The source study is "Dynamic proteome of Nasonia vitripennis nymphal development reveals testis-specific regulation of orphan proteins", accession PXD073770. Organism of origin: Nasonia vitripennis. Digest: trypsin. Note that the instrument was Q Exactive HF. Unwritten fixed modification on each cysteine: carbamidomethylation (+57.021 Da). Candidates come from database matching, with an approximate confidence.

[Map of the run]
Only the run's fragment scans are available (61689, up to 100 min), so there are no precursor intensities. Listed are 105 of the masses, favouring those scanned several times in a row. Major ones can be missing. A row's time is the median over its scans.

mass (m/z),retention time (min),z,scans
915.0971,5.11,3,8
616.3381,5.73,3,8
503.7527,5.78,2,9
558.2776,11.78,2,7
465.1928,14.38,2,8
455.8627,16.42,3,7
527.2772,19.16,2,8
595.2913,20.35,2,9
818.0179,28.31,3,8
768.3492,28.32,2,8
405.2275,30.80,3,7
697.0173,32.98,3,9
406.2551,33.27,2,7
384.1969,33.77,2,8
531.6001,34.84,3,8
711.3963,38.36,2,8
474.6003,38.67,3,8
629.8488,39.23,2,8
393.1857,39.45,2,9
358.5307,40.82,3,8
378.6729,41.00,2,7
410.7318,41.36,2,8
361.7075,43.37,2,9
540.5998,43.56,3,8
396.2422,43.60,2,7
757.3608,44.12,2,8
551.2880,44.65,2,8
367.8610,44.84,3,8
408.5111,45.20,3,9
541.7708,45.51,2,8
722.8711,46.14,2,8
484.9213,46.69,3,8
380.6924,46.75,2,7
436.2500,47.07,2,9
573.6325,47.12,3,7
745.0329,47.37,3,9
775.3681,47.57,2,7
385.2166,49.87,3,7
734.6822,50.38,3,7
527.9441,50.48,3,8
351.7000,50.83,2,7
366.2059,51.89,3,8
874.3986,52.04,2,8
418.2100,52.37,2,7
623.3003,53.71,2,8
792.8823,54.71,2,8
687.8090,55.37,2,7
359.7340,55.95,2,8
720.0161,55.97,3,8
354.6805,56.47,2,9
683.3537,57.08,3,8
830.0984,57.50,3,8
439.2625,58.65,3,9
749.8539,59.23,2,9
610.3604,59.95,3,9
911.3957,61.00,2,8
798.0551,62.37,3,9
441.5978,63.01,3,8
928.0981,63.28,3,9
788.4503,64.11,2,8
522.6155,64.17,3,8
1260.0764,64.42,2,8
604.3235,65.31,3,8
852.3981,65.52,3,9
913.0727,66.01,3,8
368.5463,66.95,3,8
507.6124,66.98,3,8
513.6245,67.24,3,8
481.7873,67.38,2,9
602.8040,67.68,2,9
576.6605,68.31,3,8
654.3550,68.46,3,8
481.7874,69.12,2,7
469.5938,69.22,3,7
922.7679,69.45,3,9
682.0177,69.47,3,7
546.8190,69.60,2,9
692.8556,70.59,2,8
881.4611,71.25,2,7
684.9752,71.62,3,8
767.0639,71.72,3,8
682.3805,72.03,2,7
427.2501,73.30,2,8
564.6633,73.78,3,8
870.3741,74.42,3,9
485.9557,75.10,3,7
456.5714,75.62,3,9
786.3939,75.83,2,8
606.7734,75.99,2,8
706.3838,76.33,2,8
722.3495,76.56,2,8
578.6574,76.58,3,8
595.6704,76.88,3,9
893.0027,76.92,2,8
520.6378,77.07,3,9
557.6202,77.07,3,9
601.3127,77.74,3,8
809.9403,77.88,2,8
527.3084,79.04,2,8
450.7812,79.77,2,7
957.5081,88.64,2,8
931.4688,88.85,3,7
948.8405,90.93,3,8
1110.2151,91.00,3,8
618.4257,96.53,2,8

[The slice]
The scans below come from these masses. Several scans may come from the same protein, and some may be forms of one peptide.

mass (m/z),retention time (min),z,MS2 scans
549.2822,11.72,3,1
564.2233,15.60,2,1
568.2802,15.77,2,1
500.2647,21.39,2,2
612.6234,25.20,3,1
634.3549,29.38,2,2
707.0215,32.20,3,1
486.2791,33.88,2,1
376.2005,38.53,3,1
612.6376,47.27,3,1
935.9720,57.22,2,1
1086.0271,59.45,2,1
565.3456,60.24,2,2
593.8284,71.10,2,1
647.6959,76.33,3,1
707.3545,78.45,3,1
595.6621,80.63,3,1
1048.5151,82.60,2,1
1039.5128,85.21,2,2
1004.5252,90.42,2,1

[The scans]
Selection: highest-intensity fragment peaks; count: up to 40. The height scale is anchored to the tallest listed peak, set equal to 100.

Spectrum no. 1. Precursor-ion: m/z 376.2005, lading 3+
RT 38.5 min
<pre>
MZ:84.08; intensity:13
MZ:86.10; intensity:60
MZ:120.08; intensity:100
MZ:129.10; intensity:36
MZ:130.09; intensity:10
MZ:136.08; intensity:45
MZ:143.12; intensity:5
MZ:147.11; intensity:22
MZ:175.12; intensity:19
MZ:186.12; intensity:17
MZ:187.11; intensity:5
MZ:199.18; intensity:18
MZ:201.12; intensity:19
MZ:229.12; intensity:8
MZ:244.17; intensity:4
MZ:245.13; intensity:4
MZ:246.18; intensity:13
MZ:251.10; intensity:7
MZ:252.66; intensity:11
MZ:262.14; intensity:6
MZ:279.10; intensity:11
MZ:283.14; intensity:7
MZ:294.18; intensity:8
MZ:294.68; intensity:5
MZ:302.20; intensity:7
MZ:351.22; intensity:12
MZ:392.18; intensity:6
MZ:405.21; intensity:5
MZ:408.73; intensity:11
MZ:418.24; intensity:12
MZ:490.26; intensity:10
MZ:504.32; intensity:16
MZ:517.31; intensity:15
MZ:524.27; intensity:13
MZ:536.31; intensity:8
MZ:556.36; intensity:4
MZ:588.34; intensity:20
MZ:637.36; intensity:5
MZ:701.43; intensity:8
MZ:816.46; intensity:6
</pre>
Peak assignments:
m/z 175.12: y1
m/z 418.24: y3
m/z 517.31: y4
m/z 588.34: y5
m/z 294.68: y5++
m/z 701.43: y6
m/z 351.22: y6++
m/z 816.46: y7
m/z 408.73: y7++
m/z 490.26: y8++
m/z 283.14: a2
m/z 201.12: internal-DL-CO
m/z 229.12: internal-DL
m/z 251.10: internal-YD-CO
m/z 279.10: internal-YD
m/z 392.18: internal-YDL
m/z 84.08: imm. K-NH3
m/z 86.10: imm. L/I
m/z 120.08: imm. F
m/z 136.08: imm. Y
Best hit: FYDLAVKDR
Probability: 0.99

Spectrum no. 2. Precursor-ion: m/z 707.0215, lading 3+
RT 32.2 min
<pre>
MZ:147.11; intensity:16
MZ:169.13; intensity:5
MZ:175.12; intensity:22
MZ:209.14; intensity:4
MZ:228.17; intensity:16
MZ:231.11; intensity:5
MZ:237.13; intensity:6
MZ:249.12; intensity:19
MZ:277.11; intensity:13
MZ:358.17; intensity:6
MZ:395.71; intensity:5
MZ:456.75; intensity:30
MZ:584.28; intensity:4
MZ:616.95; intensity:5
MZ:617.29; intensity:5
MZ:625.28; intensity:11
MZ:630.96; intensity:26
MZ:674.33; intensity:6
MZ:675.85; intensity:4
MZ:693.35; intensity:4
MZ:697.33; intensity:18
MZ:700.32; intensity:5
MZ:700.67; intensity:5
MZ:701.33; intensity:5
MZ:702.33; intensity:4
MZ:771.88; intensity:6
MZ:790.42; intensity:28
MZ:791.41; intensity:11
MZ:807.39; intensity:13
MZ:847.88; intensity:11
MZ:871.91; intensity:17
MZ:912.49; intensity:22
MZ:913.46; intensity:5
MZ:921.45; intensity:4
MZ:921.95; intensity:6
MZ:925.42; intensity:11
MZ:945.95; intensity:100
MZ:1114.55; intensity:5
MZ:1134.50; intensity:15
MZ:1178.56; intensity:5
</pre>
Peak assignments:
m/z 147.11: y1
m/z 912.49: y8
m/z 456.75: y8++
m/z 771.88: y13++
m/z 807.39: y14++
m/z 871.91: y15++
m/z 921.45: y16++
m/z 277.11: b2
m/z 358.17: b3-H2O
m/z 249.12: a2
m/z 700.67: p-H2O+++
m/z 921.95: y16++ 13C
Best hit: EFVEACLNKDPENRPTAK as its M+1 isotope
Probability: 0.90

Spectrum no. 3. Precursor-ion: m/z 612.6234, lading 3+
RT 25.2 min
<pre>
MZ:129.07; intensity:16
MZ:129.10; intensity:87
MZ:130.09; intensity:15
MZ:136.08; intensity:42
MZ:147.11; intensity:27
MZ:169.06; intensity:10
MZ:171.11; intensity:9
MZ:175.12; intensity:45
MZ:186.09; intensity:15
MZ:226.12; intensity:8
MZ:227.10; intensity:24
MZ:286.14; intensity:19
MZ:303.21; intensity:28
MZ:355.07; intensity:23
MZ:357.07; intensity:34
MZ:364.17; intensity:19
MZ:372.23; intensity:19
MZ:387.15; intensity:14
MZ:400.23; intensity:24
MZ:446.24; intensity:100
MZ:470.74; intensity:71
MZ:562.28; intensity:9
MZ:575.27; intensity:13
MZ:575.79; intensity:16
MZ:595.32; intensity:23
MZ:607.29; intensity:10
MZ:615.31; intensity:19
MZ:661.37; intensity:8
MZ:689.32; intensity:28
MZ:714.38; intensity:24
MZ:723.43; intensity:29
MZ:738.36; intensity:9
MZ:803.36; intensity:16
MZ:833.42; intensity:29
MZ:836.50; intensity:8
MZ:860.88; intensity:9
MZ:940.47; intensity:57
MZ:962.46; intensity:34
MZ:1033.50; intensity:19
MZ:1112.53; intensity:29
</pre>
Peak assignments:
m/z 175.12: y1
m/z 446.24: y4
m/z 575.27: y5
m/z 689.32: y6
m/z 803.36: y7
m/z 661.37: b5
m/z 833.42: b7
m/z 962.46: b8
m/z 1033.50: b9
m/z 136.08: imm. Y
Best hit: VYRIEGDEANNEPSSR
Probability: 0.99
Further peaks fit a co-eluting peptide: IGDPEVDQPQK, charge 2, m/z 613.31; its peaks: y1 147.11, b2 171.11, b3 286.14, y3 372.23, y5 615.31, y6 714.38, y8 940.47, y10 1112.53

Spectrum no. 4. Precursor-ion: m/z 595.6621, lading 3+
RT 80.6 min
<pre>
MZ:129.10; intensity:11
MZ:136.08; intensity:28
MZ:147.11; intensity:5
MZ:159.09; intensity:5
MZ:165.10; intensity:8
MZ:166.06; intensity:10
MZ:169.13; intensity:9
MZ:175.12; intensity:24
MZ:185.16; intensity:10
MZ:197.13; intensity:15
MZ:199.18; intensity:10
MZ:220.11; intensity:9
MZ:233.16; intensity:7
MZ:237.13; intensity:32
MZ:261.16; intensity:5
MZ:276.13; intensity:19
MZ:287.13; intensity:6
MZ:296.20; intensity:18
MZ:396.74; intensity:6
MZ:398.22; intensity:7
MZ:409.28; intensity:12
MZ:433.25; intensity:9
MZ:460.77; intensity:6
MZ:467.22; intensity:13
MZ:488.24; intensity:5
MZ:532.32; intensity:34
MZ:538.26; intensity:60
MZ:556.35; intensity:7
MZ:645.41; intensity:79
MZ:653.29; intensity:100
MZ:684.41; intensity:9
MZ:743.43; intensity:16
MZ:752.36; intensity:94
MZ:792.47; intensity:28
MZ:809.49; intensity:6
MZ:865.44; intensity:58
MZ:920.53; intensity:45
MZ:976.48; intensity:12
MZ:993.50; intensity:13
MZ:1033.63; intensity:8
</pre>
Peak assignments:
m/z 175.12: y1
m/z 467.22: y3
m/z 538.26: y4
m/z 653.29: y5
m/z 752.36: y6
m/z 865.44: y7
m/z 993.50: y8
m/z 237.13: b2
m/z 433.25: b4
m/z 532.32: b5
m/z 645.41: b6
m/z 792.47: b7
m/z 396.74: b7++
m/z 920.53: b8
m/z 460.77: b8++
m/z 1033.63: b9
m/z 287.13: y2-NH3
m/z 976.48: y8-NH3
m/z 488.24: y8-H2O++
m/z 169.13: internal-PV-CO
m/z 197.13: internal-PV
m/z 233.16: internal-LF-CO
m/z 261.16: internal-LF
m/z 276.13: internal-FQ
m/z 296.20: internal-PVV
m/z 409.28: internal-PVVL
m/z 556.35: internal-PVVLF
m/z 684.41: internal-PVVLFQ
m/z 136.08: imm. Y
Best hit: VHPVVLFQIVDAYER
Probability: 0.99

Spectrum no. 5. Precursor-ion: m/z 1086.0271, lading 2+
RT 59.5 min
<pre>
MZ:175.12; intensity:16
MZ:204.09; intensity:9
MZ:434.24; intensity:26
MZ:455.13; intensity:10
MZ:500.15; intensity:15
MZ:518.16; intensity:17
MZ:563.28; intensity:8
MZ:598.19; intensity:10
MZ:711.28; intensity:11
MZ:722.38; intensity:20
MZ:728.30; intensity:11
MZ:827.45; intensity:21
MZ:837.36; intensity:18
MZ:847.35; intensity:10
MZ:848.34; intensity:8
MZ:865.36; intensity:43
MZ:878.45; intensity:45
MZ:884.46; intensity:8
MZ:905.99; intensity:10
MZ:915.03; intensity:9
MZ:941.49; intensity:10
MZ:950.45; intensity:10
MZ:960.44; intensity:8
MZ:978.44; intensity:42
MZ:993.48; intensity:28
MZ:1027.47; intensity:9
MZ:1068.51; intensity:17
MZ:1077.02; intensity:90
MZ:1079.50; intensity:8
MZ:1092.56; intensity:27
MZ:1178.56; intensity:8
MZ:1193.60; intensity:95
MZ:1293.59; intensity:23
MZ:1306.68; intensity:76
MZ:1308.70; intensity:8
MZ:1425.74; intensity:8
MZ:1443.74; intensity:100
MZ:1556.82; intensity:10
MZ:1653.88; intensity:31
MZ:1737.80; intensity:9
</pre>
Peak assignments:
m/z 175.12: y1
m/z 434.24: y4
m/z 563.28: y5
m/z 878.45: y8
m/z 993.48: y9
m/z 1092.56: y10
m/z 1193.60: y11
m/z 1306.68: y12
m/z 1443.74: y13
m/z 722.38: y13++
m/z 1556.82: y14
m/z 1653.88: y15
m/z 827.45: y15++
m/z 884.46: y16++
m/z 941.49: y17++
m/z 518.16: b4
m/z 728.30: b6
m/z 865.36: b7
m/z 978.44: b8
m/z 1079.50: b9
m/z 1178.56: b10
m/z 1293.59: b11
m/z 1737.80: b15
m/z 1425.74: y13-H2O
m/z 500.15: b4-H2O
m/z 598.19: b5-NH3
m/z 711.28: b6-NH3
m/z 847.35: b7-H2O
m/z 848.34: b7-NH3
m/z 960.44: b8-H2O
m/z 837.36: a7
m/z 950.45: a8
m/z 1077.02: p-H2O++
Best hit: ECNNPIHLTVDTTLEGTTR
Probability: 0.99

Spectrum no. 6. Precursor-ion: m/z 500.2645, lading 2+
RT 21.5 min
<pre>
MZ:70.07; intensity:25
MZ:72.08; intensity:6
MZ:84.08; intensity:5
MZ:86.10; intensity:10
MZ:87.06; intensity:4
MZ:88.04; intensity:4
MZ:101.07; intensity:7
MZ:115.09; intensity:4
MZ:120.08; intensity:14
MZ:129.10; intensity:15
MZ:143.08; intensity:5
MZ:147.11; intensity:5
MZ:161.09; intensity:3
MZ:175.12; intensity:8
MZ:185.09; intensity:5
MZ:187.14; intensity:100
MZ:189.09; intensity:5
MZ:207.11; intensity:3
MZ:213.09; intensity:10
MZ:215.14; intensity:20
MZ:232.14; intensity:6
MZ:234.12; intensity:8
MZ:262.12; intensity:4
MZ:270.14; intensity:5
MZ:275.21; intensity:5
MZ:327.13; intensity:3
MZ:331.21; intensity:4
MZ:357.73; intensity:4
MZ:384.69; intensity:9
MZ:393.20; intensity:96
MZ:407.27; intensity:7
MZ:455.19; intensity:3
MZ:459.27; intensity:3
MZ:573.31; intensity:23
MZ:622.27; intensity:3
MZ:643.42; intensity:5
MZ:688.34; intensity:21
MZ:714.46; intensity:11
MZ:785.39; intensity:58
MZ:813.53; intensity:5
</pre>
Peak assignments:
m/z 175.12: y1
m/z 232.14: y2
m/z 331.21: y3
m/z 459.27: y4
m/z 573.31: y5
m/z 688.34: y6
m/z 785.39: y7
m/z 393.20: y7++
m/z 215.14: b2
m/z 384.69: y7-NH3++
m/z 187.14: a2
m/z 185.09: internal-PD-CO
m/z 213.09: internal-PD
m/z 327.13: internal-PDN
m/z 455.19: internal-PDNQ
m/z 70.07: imm. P
m/z 72.08: imm. V
m/z 86.10: imm. L/I
m/z 87.06: imm. N
m/z 88.04: imm. D
m/z 101.07: imm. Q
Best hit: TLPDNQVGR
Probability: 0.99

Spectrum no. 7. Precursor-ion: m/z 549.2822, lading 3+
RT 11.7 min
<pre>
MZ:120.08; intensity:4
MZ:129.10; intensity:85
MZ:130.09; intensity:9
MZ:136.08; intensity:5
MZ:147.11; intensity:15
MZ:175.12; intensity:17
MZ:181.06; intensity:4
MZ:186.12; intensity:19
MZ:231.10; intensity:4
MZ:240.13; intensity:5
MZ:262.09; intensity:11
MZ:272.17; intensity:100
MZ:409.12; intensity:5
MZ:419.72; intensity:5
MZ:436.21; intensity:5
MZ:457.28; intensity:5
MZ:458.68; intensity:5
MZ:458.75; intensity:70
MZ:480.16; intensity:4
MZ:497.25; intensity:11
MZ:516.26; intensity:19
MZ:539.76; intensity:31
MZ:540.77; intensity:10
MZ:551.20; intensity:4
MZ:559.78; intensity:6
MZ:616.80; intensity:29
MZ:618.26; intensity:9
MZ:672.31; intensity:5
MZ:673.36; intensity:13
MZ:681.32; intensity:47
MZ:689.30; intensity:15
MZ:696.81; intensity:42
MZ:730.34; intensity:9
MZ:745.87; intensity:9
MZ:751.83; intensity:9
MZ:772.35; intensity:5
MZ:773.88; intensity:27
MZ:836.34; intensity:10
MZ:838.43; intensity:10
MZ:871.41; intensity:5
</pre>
Peak assignments:
m/z 175.12: y1
m/z 673.36: y6
m/z 458.75: y8++
m/z 516.26: y9++
m/z 559.78: y10++
m/z 616.80: y11++
m/z 681.32: y12++
m/z 497.25: y13+++
m/z 773.88: y14++
m/z 730.34: b7
m/z 672.31: y12-H2O++
m/z 129.10: a2
m/z 186.12: internal-GK
Best hit: VGKENSDSRPSINSR
Probability: 0.99
Further peaks fit a co-eluting peptide: NM[Oxidation]M[Oxidation]AACDPR, charge 2, m/z 549.21; its peaks: b2 262.09, y2 272.17, b3 409.12, b4 480.16, b5 551.20, y5 618.26, y6 689.30, y7 836.34

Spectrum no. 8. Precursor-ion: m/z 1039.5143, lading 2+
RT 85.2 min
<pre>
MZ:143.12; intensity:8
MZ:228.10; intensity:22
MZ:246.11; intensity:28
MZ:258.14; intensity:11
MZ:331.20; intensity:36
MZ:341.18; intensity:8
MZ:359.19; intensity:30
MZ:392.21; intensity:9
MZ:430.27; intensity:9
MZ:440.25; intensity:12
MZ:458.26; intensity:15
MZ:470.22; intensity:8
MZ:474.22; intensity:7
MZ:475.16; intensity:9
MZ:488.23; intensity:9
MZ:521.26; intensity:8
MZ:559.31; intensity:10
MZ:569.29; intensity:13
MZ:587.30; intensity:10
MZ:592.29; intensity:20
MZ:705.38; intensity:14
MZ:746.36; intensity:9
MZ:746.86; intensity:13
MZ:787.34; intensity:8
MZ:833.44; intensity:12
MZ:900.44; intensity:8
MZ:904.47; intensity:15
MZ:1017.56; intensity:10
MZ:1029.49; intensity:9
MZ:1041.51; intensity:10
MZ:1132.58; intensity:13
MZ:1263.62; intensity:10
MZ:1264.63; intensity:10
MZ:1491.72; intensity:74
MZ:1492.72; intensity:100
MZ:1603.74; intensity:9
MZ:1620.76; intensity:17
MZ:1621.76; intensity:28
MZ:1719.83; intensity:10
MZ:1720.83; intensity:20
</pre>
Peak assignments:
m/z 392.21: y4
m/z 521.26: y5
m/z 592.29: y6
m/z 705.38: y7
m/z 833.44: y8
m/z 904.47: y9
m/z 1017.56: y10
m/z 1132.58: y11
m/z 1263.62: y12
m/z 1491.72: y14
m/z 746.36: y14++
m/z 1620.76: y15
m/z 1719.83: y16
m/z 246.11: b3
m/z 359.19: b4
m/z 458.26: b5
m/z 587.30: b6
m/z 1603.74: y15-NH3
m/z 228.10: b3-H2O
m/z 341.18: b4-H2O
m/z 440.25: b5-H2O
m/z 569.29: b6-H2O
m/z 331.20: a4
m/z 430.27: a5
m/z 559.31: a6
m/z 258.14: internal-SGI
m/z 746.86: y14++ 13C
m/z 1264.63: y12 13C
m/z 1492.72: y14 13C
m/z 1621.76: y15 13C
m/z 1720.83: y16 13C
Best hit: TSGIVEPMMDLAQIAEASSK
Probability: 0.99

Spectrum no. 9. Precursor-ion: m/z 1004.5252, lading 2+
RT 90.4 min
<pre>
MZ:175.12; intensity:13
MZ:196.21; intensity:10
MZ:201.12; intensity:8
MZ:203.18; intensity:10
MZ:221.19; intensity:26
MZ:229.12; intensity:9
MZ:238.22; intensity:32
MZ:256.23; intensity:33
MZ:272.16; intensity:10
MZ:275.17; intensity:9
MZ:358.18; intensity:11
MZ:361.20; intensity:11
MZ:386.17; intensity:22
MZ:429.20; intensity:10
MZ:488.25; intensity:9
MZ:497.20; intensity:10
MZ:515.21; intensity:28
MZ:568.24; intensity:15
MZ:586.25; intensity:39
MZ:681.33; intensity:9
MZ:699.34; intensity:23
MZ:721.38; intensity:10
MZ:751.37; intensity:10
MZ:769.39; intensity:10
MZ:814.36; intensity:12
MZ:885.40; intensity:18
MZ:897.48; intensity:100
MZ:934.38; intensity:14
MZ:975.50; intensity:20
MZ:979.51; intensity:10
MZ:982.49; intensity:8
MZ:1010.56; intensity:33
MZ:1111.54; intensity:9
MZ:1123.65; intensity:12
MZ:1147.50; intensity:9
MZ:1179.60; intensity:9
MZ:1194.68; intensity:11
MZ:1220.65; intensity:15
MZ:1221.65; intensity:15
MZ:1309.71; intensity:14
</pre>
Peak assignments:
m/z 275.17: y3
m/z 979.51: y9
m/z 1220.65: y11
m/z 272.16: b3
m/z 769.39: b8-H2O
m/z 1221.65: y11 13C
Best hit: LASMLDGVLQYVDDVLAGK as its M+1 isotope
Probability: 0.60

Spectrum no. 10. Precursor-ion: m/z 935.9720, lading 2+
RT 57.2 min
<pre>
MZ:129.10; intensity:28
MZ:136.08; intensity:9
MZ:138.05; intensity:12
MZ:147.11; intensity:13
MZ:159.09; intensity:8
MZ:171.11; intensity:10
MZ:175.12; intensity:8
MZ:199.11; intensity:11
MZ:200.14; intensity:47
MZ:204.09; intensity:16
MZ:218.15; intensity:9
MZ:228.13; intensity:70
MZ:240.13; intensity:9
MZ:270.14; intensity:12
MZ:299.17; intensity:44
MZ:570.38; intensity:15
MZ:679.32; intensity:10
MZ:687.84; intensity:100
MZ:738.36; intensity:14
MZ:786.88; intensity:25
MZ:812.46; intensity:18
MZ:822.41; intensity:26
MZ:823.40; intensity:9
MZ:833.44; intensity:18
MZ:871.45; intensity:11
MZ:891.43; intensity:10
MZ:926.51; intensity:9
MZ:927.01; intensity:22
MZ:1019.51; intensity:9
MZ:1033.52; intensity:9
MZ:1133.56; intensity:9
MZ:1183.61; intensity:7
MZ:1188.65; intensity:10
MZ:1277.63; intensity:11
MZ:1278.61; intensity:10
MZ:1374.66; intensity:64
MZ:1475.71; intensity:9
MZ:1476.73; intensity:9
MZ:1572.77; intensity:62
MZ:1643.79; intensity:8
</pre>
Peak assignments:
m/z 147.11: y1
m/z 218.15: y2
m/z 833.44: y8
m/z 1019.51: y9
m/z 1133.56: y10
m/z 1374.66: y13
m/z 687.84: y13++
m/z 1475.71: y14
m/z 738.36: y14++
m/z 1572.77: y15
m/z 786.88: y15++
m/z 1643.79: y16
m/z 822.41: y16++
m/z 228.13: b2
m/z 299.17: b3
m/z 129.10: y1-H2O
m/z 679.32: y13-NH3++
m/z 200.14: a2
m/z 171.11: internal-PT-CO
m/z 199.11: internal-PT
m/z 270.14: internal-APT
m/z 159.09: imm. W
Best hit: NIAPTPGSNWSNTAELAK
Probability: 0.99

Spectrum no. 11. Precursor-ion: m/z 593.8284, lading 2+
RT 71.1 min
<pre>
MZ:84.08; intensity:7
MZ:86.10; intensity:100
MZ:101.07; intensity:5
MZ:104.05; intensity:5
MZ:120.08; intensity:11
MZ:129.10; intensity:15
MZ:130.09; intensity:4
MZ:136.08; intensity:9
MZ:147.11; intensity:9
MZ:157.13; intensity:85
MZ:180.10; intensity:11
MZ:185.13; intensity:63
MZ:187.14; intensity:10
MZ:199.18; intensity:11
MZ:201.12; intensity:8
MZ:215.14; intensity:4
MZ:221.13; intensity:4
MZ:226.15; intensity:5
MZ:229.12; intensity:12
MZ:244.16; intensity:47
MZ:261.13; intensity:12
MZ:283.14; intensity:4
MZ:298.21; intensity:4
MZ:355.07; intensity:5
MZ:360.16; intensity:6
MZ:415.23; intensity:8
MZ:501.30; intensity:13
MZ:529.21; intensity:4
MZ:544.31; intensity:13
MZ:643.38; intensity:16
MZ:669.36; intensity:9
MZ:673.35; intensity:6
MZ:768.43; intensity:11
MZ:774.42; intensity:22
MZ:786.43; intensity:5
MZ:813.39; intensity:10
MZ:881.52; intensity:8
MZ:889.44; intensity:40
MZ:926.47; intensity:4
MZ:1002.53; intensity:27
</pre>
Peak assignments:
m/z 147.11: y1
m/z 244.16: y2
m/z 544.31: y5
m/z 643.38: y6
m/z 774.42: y7
m/z 889.44: y8
m/z 1002.53: y9
m/z 185.13: b2
m/z 298.21: b3
m/z 129.10: y1-H2O
m/z 130.09: y1-NH3
m/z 226.15: y2-H2O
m/z 926.47: b9-NH3
m/z 157.13: a2
m/z 201.12: internal-LD-CO
m/z 229.12: internal-LD
m/z 360.16: internal-LDM
m/z 84.08: imm. K-NH3
m/z 86.10: imm. L/I
m/z 104.05: imm. M
Best hit: ALLDMVNSVPK
Probability: 0.99

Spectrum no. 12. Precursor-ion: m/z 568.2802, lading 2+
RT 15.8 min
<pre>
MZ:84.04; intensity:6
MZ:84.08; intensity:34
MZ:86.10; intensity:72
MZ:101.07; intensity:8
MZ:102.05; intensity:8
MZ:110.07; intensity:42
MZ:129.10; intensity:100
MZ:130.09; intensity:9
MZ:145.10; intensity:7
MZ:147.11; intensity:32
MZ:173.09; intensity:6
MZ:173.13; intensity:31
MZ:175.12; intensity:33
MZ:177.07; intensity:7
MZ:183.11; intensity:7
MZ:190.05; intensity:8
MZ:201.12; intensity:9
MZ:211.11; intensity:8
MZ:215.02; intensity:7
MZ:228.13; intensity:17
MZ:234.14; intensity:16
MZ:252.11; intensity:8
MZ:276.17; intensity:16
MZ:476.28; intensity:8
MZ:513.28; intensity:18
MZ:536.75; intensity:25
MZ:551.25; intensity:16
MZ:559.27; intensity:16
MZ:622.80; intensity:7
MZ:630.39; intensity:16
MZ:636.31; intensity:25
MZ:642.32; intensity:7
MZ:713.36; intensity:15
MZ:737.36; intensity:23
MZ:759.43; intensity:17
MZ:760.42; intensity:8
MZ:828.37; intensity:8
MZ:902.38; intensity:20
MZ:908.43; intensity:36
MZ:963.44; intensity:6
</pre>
Peak assignments:
m/z 175.12: y1
m/z 276.17: y2
m/z 476.28: y4
m/z 636.31: y5
m/z 737.36: y6
m/z 908.43: y8
m/z 228.13: b2
m/z 211.11: b2-NH3
m/z 559.27: p-H2O++
m/z 86.10: imm. L/I
Best hit: LNGNTCTVTR
Probability: 0.99

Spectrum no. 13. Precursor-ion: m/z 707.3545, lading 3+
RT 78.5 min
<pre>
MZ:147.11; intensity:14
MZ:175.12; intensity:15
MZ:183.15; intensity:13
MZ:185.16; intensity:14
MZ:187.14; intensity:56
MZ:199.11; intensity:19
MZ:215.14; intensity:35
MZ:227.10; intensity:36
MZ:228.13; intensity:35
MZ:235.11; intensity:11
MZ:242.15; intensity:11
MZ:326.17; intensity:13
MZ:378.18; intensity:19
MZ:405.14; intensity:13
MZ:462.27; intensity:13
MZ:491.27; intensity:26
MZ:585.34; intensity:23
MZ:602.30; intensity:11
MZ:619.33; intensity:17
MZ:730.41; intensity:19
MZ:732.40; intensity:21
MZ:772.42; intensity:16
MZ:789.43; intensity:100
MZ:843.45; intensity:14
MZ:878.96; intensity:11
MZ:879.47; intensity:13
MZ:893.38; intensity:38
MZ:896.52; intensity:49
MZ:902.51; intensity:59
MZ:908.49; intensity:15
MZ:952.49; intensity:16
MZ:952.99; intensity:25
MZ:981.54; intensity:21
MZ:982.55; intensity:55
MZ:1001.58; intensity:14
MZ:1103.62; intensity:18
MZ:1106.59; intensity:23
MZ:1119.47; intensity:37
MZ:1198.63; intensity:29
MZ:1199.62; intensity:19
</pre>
Peak assignments:
m/z 147.11: y1
m/z 378.18: y3
m/z 491.27: y4
m/z 619.33: y5
m/z 732.40: y6
m/z 789.43: y7
m/z 902.51: y8
m/z 1001.58: y9
m/z 228.13: b2
m/z 893.38: b7
m/z 1119.47: b9
m/z 602.30: y5-NH3
m/z 326.17: internal-PEV
Best hit: VQVQCYDPEVIGLQLCAK
Probability: 0.99

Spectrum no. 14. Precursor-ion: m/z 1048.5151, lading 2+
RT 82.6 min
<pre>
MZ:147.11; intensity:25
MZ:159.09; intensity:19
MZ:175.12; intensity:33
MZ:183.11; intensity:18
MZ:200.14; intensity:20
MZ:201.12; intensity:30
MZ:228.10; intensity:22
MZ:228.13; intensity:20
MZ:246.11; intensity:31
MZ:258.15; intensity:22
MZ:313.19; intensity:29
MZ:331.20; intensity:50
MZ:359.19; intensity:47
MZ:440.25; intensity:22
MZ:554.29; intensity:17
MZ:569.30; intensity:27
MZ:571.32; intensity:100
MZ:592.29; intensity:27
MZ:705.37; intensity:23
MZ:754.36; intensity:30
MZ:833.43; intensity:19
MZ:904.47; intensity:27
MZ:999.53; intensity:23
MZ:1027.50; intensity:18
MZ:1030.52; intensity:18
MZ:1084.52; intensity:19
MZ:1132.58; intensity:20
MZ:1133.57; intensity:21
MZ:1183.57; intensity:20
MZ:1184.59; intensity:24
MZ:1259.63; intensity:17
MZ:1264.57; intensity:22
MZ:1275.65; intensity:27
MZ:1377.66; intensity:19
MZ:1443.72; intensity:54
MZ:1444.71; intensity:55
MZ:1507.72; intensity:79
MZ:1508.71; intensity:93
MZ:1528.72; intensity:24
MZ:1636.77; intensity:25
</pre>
Peak assignments:
m/z 147.11: y1
m/z 592.29: y6
m/z 705.37: y7
m/z 833.43: y8
m/z 904.47: y9
m/z 1132.58: y11
m/z 1507.72: y14
m/z 754.36: y14++
m/z 1636.77: y15
m/z 246.11: b3
m/z 359.19: b4
m/z 999.53: y10-H2O
m/z 1443.72: y14-CH4SO
m/z 228.10: b3-H2O
m/z 440.25: b5-H2O
m/z 569.30: b6-H2O
m/z 331.20: a4
m/z 258.15: internal-SGI
m/z 313.19: internal-LAQ
m/z 1444.71: y14-CH4SO 13C
m/z 1508.71: y14 13C
Best hit: TSGIVEPMM[Oxidation]DLAQIAEASSK as its M+2 isotope
Probability: 0.55
Lower-ranked matches: TSGIVEPM[Oxidation]MDLAQIAEASSK as its M+2 isotope (0.45)
Too few site-determining ions to place the modification firmly.

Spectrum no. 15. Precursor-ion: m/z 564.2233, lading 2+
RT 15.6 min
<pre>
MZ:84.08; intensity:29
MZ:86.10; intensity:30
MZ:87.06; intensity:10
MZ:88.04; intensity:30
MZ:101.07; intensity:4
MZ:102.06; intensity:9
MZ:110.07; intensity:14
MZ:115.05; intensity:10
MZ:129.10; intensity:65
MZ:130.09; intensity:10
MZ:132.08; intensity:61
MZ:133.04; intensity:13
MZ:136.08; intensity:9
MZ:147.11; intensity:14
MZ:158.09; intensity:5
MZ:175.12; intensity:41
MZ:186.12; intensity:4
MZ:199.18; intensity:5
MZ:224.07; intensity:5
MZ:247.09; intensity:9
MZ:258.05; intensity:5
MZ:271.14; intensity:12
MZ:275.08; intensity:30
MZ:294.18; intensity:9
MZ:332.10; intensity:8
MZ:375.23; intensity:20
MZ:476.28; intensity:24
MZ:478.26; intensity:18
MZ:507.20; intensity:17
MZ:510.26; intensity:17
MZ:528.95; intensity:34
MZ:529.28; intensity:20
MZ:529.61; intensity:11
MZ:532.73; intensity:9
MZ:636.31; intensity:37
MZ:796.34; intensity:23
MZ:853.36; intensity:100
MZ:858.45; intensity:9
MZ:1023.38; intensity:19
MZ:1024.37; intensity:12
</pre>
Peak assignments:
m/z 175.12: y1
m/z 375.23: y3
m/z 476.28: y4
m/z 636.31: y5
m/z 796.34: y6
m/z 853.36: y7
m/z 507.20: y8++
m/z 275.08: b2
m/z 332.10: b3
m/z 158.09: y1-NH3
m/z 258.05: b2-NH3
m/z 87.06: a1
m/z 247.09: a2
m/z 86.10: imm. L/I
m/z 133.04: imm. C(cam)
Best hit: NCGCCTSLR
Probability: 0.99

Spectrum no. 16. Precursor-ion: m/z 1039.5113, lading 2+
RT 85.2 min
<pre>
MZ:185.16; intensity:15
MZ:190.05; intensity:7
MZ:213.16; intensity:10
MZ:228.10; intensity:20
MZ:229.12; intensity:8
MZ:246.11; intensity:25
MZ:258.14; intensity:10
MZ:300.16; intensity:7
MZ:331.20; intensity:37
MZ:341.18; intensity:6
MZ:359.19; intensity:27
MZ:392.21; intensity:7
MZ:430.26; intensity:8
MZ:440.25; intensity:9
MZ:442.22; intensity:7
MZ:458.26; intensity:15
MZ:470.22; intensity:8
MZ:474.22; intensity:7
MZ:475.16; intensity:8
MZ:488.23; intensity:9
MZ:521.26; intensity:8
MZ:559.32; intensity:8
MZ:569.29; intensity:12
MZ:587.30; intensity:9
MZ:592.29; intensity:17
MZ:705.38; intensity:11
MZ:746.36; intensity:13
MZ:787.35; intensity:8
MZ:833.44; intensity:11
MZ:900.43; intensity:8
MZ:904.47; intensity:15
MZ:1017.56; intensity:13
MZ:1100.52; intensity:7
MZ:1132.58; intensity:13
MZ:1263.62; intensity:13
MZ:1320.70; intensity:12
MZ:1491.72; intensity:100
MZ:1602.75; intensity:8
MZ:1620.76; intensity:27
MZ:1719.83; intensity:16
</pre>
The same precursor as scan 8 and at about the same time. Shared peaks include scan 8's y9, y10, y11, y12, y14, y14++, y15 and y16.
Peak assignments:
m/z 392.21: y4
m/z 521.26: y5
m/z 592.29: y6
m/z 705.38: y7
m/z 833.44: y8
m/z 904.47: y9
m/z 1017.56: y10
m/z 1132.58: y11
m/z 1263.62: y12
m/z 1491.72: y14
m/z 746.36: y14++
m/z 1620.76: y15
m/z 1719.83: y16
m/z 246.11: b3
m/z 359.19: b4
m/z 458.26: b5
m/z 587.30: b6
m/z 1602.75: y15-H2O
m/z 228.10: b3-H2O
m/z 341.18: b4-H2O
m/z 440.25: b5-H2O
m/z 569.29: b6-H2O
m/z 331.20: a4
m/z 430.26: a5
m/z 185.16: internal-IV-CO
m/z 213.16: internal-IV
m/z 258.14: internal-SGI
m/z 300.16: internal-DLA
m/z 475.16: internal-PMMD
Best hit: TSGIVEPMMDLAQIAEASSK
Probability: 0.99

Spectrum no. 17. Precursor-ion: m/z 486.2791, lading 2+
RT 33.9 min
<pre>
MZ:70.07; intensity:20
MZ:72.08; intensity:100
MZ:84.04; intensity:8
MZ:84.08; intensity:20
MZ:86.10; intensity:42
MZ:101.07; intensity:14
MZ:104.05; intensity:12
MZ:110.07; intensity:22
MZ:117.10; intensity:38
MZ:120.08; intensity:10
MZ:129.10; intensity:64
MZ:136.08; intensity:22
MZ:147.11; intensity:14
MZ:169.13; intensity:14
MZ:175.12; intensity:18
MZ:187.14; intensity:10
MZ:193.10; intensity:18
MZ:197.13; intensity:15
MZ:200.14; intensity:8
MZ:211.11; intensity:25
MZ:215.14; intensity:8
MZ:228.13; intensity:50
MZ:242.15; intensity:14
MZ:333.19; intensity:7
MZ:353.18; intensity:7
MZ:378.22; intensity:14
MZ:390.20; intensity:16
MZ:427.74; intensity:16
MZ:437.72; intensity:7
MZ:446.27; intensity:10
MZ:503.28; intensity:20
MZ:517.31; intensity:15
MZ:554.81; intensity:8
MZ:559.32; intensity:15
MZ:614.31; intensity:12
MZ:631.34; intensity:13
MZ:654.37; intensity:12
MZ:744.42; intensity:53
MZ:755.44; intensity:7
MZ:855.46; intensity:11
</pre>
Peak assignments:
m/z 147.11: y1
m/z 390.20: y3
m/z 503.28: y4
m/z 631.34: y5
m/z 744.42: y6
m/z 228.13: b2
m/z 129.10: y1-H2O
m/z 614.31: y5-NH3
m/z 855.46: y7-NH3
m/z 427.74: y7-H2O++
m/z 211.11: b2-NH3
m/z 200.14: a2
m/z 242.15: internal-QL
m/z 72.08: imm. V
m/z 84.04: imm. E-H2O
m/z 84.08: imm. K-NH3
m/z 86.10: imm. L/I
m/z 101.07: imm. Q
Best hit: VQLQLNEK
Probability: 0.99
Further peaks fit a co-eluting peptide: GYKVNLQHALGTR, charge 3, m/z 486.27; its peaks: y1 175.12, y3 333.19, y4 446.27, y5 517.31, y6 654.37

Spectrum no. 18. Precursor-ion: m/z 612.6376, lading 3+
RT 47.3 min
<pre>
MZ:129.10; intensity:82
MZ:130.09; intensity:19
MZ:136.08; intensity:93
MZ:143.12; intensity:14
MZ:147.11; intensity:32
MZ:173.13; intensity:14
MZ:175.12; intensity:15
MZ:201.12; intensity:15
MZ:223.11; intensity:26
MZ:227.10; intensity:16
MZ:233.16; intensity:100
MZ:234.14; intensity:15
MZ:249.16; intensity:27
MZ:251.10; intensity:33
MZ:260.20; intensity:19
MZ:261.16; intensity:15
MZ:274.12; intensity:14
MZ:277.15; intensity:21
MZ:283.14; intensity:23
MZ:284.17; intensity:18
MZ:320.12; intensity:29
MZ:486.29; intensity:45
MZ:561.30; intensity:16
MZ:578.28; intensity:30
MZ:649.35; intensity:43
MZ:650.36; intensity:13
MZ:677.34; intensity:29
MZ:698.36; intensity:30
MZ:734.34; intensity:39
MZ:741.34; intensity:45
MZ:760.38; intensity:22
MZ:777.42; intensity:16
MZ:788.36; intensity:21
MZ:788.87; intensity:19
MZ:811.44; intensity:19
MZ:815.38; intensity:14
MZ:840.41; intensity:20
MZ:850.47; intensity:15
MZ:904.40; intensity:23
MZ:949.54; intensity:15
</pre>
Peak assignments:
m/z 147.11: y1
m/z 234.14: y2
m/z 561.30: y5
m/z 698.36: y6
m/z 811.44: y7
m/z 261.16: b2
m/z 129.10: y1-H2O
m/z 130.09: y1-NH3
m/z 233.16: a2
m/z 136.08: imm. Y
Best hit: FIDYGNTDVIHNNVSK
Probability: 0.90

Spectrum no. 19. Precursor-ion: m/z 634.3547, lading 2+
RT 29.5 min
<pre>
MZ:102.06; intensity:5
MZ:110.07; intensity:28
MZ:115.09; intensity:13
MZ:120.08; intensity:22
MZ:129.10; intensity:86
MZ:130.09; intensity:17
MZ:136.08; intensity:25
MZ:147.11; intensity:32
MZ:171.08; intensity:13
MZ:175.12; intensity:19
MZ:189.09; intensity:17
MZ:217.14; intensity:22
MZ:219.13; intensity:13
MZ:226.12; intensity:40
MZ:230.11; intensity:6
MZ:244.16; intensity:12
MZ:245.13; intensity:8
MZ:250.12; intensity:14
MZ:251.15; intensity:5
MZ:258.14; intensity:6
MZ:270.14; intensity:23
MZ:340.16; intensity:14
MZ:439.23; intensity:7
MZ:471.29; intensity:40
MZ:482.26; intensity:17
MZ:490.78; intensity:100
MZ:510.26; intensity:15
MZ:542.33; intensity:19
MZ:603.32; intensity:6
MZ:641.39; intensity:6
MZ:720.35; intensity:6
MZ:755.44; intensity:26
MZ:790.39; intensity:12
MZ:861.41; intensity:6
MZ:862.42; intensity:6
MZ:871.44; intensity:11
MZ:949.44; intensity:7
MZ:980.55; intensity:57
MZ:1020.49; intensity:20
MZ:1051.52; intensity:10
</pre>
Peak assignments:
m/z 147.11: y1
m/z 471.29: y4
m/z 542.33: y5
m/z 641.39: y6
m/z 755.44: y7
m/z 980.55: y9
m/z 490.78: y9++
m/z 189.09: b2
m/z 129.10: y1-H2O
m/z 130.09: y1-NH3
m/z 258.14: y2-NH3
m/z 482.26: y9-NH3++
m/z 171.08: b2-H2O
m/z 270.14: b3-H2O
m/z 226.12: internal-PQ
m/z 340.16: internal-PQN
m/z 439.23: internal-VPQN
m/z 510.26: internal-PQNVA
Best hit: TSVPQNVAPVQK
Probability: 0.99

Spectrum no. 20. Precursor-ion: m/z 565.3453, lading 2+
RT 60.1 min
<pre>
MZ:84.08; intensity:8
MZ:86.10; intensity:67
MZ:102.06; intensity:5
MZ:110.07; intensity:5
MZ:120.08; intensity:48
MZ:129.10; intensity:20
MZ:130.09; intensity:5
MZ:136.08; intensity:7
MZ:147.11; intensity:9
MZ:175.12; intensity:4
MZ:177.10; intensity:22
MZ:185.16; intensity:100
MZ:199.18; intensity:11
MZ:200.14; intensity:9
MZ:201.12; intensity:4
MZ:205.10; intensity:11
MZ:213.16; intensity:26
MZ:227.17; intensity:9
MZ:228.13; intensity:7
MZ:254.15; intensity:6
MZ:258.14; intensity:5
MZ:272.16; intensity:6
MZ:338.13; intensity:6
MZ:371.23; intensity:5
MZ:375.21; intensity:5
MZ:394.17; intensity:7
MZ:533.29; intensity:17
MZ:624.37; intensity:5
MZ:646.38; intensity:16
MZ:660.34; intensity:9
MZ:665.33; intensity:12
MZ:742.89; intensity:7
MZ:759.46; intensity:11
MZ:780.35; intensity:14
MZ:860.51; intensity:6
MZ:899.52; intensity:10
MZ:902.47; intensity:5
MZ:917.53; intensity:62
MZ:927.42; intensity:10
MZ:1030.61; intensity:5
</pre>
Peak assignments:
m/z 147.11: y1
m/z 533.29: y5
m/z 646.38: y6
m/z 759.46: y7
m/z 860.51: y8
m/z 917.53: y9
m/z 1030.61: y10
m/z 213.16: b2
m/z 371.23: b4
m/z 129.10: y1-H2O
m/z 130.09: y1-NH3
m/z 258.14: y2-H2O
m/z 899.52: y9-H2O
m/z 185.16: a2
m/z 199.18: internal-LL-CO
m/z 201.12: internal-TV
m/z 227.17: internal-LL
m/z 254.15: internal-IGT-H2O
m/z 272.16: internal-IGT
m/z 84.08: imm. K-NH3
m/z 86.10: imm. L/I
m/z 102.06: imm. E
Best hit: VIGTLLGTVEK
Probability: 0.99

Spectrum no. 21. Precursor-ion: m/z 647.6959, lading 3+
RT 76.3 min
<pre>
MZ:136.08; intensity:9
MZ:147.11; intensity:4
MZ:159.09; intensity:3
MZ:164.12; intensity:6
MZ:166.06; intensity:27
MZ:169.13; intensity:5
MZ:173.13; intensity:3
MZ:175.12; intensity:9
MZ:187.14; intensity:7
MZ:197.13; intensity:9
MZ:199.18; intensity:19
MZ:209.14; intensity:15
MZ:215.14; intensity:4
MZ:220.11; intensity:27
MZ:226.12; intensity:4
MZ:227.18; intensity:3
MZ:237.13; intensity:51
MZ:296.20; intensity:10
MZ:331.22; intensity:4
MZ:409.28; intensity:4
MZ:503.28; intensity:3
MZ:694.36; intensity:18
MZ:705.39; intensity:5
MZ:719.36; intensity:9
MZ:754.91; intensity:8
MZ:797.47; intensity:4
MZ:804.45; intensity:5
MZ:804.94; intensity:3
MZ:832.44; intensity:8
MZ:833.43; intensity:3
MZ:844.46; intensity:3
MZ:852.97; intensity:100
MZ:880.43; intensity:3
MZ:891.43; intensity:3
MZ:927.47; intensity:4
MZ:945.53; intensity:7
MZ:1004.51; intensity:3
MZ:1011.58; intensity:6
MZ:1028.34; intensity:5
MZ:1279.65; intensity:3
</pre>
Against scan 4, the neutral mass is about 156.10 Da heavier. Shared peaks include that scan's b2 and y1. Shifted by that mass: that scan's y4 to 694.36 (y5 here).
Peak assignments:
m/z 175.12: y1
m/z 331.22: y2
m/z 694.36: y5
m/z 705.39: y11++
m/z 754.91: y12++
m/z 804.45: y13++
m/z 852.97: y14++
m/z 237.13: b2
m/z 891.43: y7-NH3
m/z 1004.51: y8-NH3
m/z 1279.65: y10-NH3
m/z 844.46: y14-NH3++
m/z 209.14: a2
m/z 169.13: internal-PV-CO
m/z 197.13: internal-PV
m/z 296.20: internal-PVV
m/z 409.28: internal-PVVL
m/z 136.08: imm. Y
Best hit: VHPVVLFQIVDAYERR
Probability: 0.90

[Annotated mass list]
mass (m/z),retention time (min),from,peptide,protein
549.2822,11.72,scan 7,VGKENSDSRPSINSR,Tudor domain-containing protein (A0A7M7QCB7)
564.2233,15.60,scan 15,NCGCCTSLR,DUF4773 domain-containing protein (A0A7M7GEH6)
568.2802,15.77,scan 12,LNGNTCTVTR,Tudor domain-containing protein (A0A7M7QCB7)
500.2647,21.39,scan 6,TLPDNQVGR,Eukaryotic translation initiation factor 3 subunit F (A0A7M6UMU5)
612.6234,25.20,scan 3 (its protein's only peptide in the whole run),VYRIEGDEANNEPSSR,"DNA-directed RNA polymerases I, II, and III subunit RPABC3 (A0A7M7G1R5) (rests on one peptide)"
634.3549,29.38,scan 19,TSVPQNVAPVQK,Tudor domain-containing protein (A0A7M7QCB7)
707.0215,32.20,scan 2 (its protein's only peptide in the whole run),EFVEACLNKDPENRPTAK as its M+1 isotope,non-specific serine/threonine protein kinase (A0A7M7HA27) (rests on one peptide)
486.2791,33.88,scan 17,VQLQLNEK,Eukaryotic translation initiation factor 3 subunit F (A0A7M6UMU5)
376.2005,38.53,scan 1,FYDLAVKDR,DUF4773 domain-containing protein (A0A7M7GEH6)
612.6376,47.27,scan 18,FIDYGNTDVIHNNVSK,Tudor domain-containing protein (A0A7M7QCB7)
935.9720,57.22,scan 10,NIAPTPGSNWSNTAELAK,Tudor domain-containing protein (A0A7M7QCB7)
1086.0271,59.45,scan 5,ECNNPIHLTVDTTLEGTTR,Eukaryotic translation initiation factor 3 subunit F (A0A7M6UMU5)
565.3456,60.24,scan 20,VIGTLLGTVEK,Eukaryotic translation initiation factor 3 subunit F (A0A7M6UMU5)
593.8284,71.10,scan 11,ALLDMVNSVPK,Eukaryotic translation initiation factor 3 subunit F (A0A7M6UMU5)
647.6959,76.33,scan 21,VHPVVLFQIVDAYERR,Eukaryotic translation initiation factor 3 subunit F (A0A7M6UMU5)
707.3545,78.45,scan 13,VQVQCYDPEVIGLQLCAK,Eukaryotic translation initiation factor 3 subunit F (A0A7M6UMU5)
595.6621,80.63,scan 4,VHPVVLFQIVDAYER,Eukaryotic translation initiation factor 3 subunit F (A0A7M6UMU5)
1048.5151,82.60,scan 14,TSGIVEPMM[Oxidation]DLAQIAEASSK as its M+2 isotope (site uncertain),Eukaryotic translation initiation factor 3 subunit F (A0A7M6UMU5)
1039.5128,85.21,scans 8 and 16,TSGIVEPMMDLAQIAEASSK,Eukaryotic translation initiation factor 3 subunit F (A0A7M6UMU5)
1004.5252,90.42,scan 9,LASMLDGVLQYVDDVLAGK as its M+1 isotope (uncertain),"Eukaryotic translation initiation factor 3 subunit F (A0A7M6UMU5), if the peptide is right"

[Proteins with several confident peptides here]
- Scans 1 and 15: 2 peptides of DUF4773 domain-containing protein (A0A7M7GEH6). These scans cover residues 36-44 and 106-114 of its 180 residues.
- Scans 4, 5, 6, 8, 11, 13, 14, 16, 17, 20 and 21: 9 peptides of Eukaryotic translation initiation factor 3 subunit F (A0A7M6UMU5). These scans cover residues 9-24, 31-41, 108-126, 153-170, 180-199, 219-238 and 267-274 of its 281 residues. Scan 9 may belong here too.
- Scans 7, 10, 12, 18 and 19: 5 peptides of Tudor domain-containing protein (A0A7M7QCB7). These scans cover residues 229-240, 792-806, 1276-1293, 1617-1626 and 1815-1830 of its 2431 residues.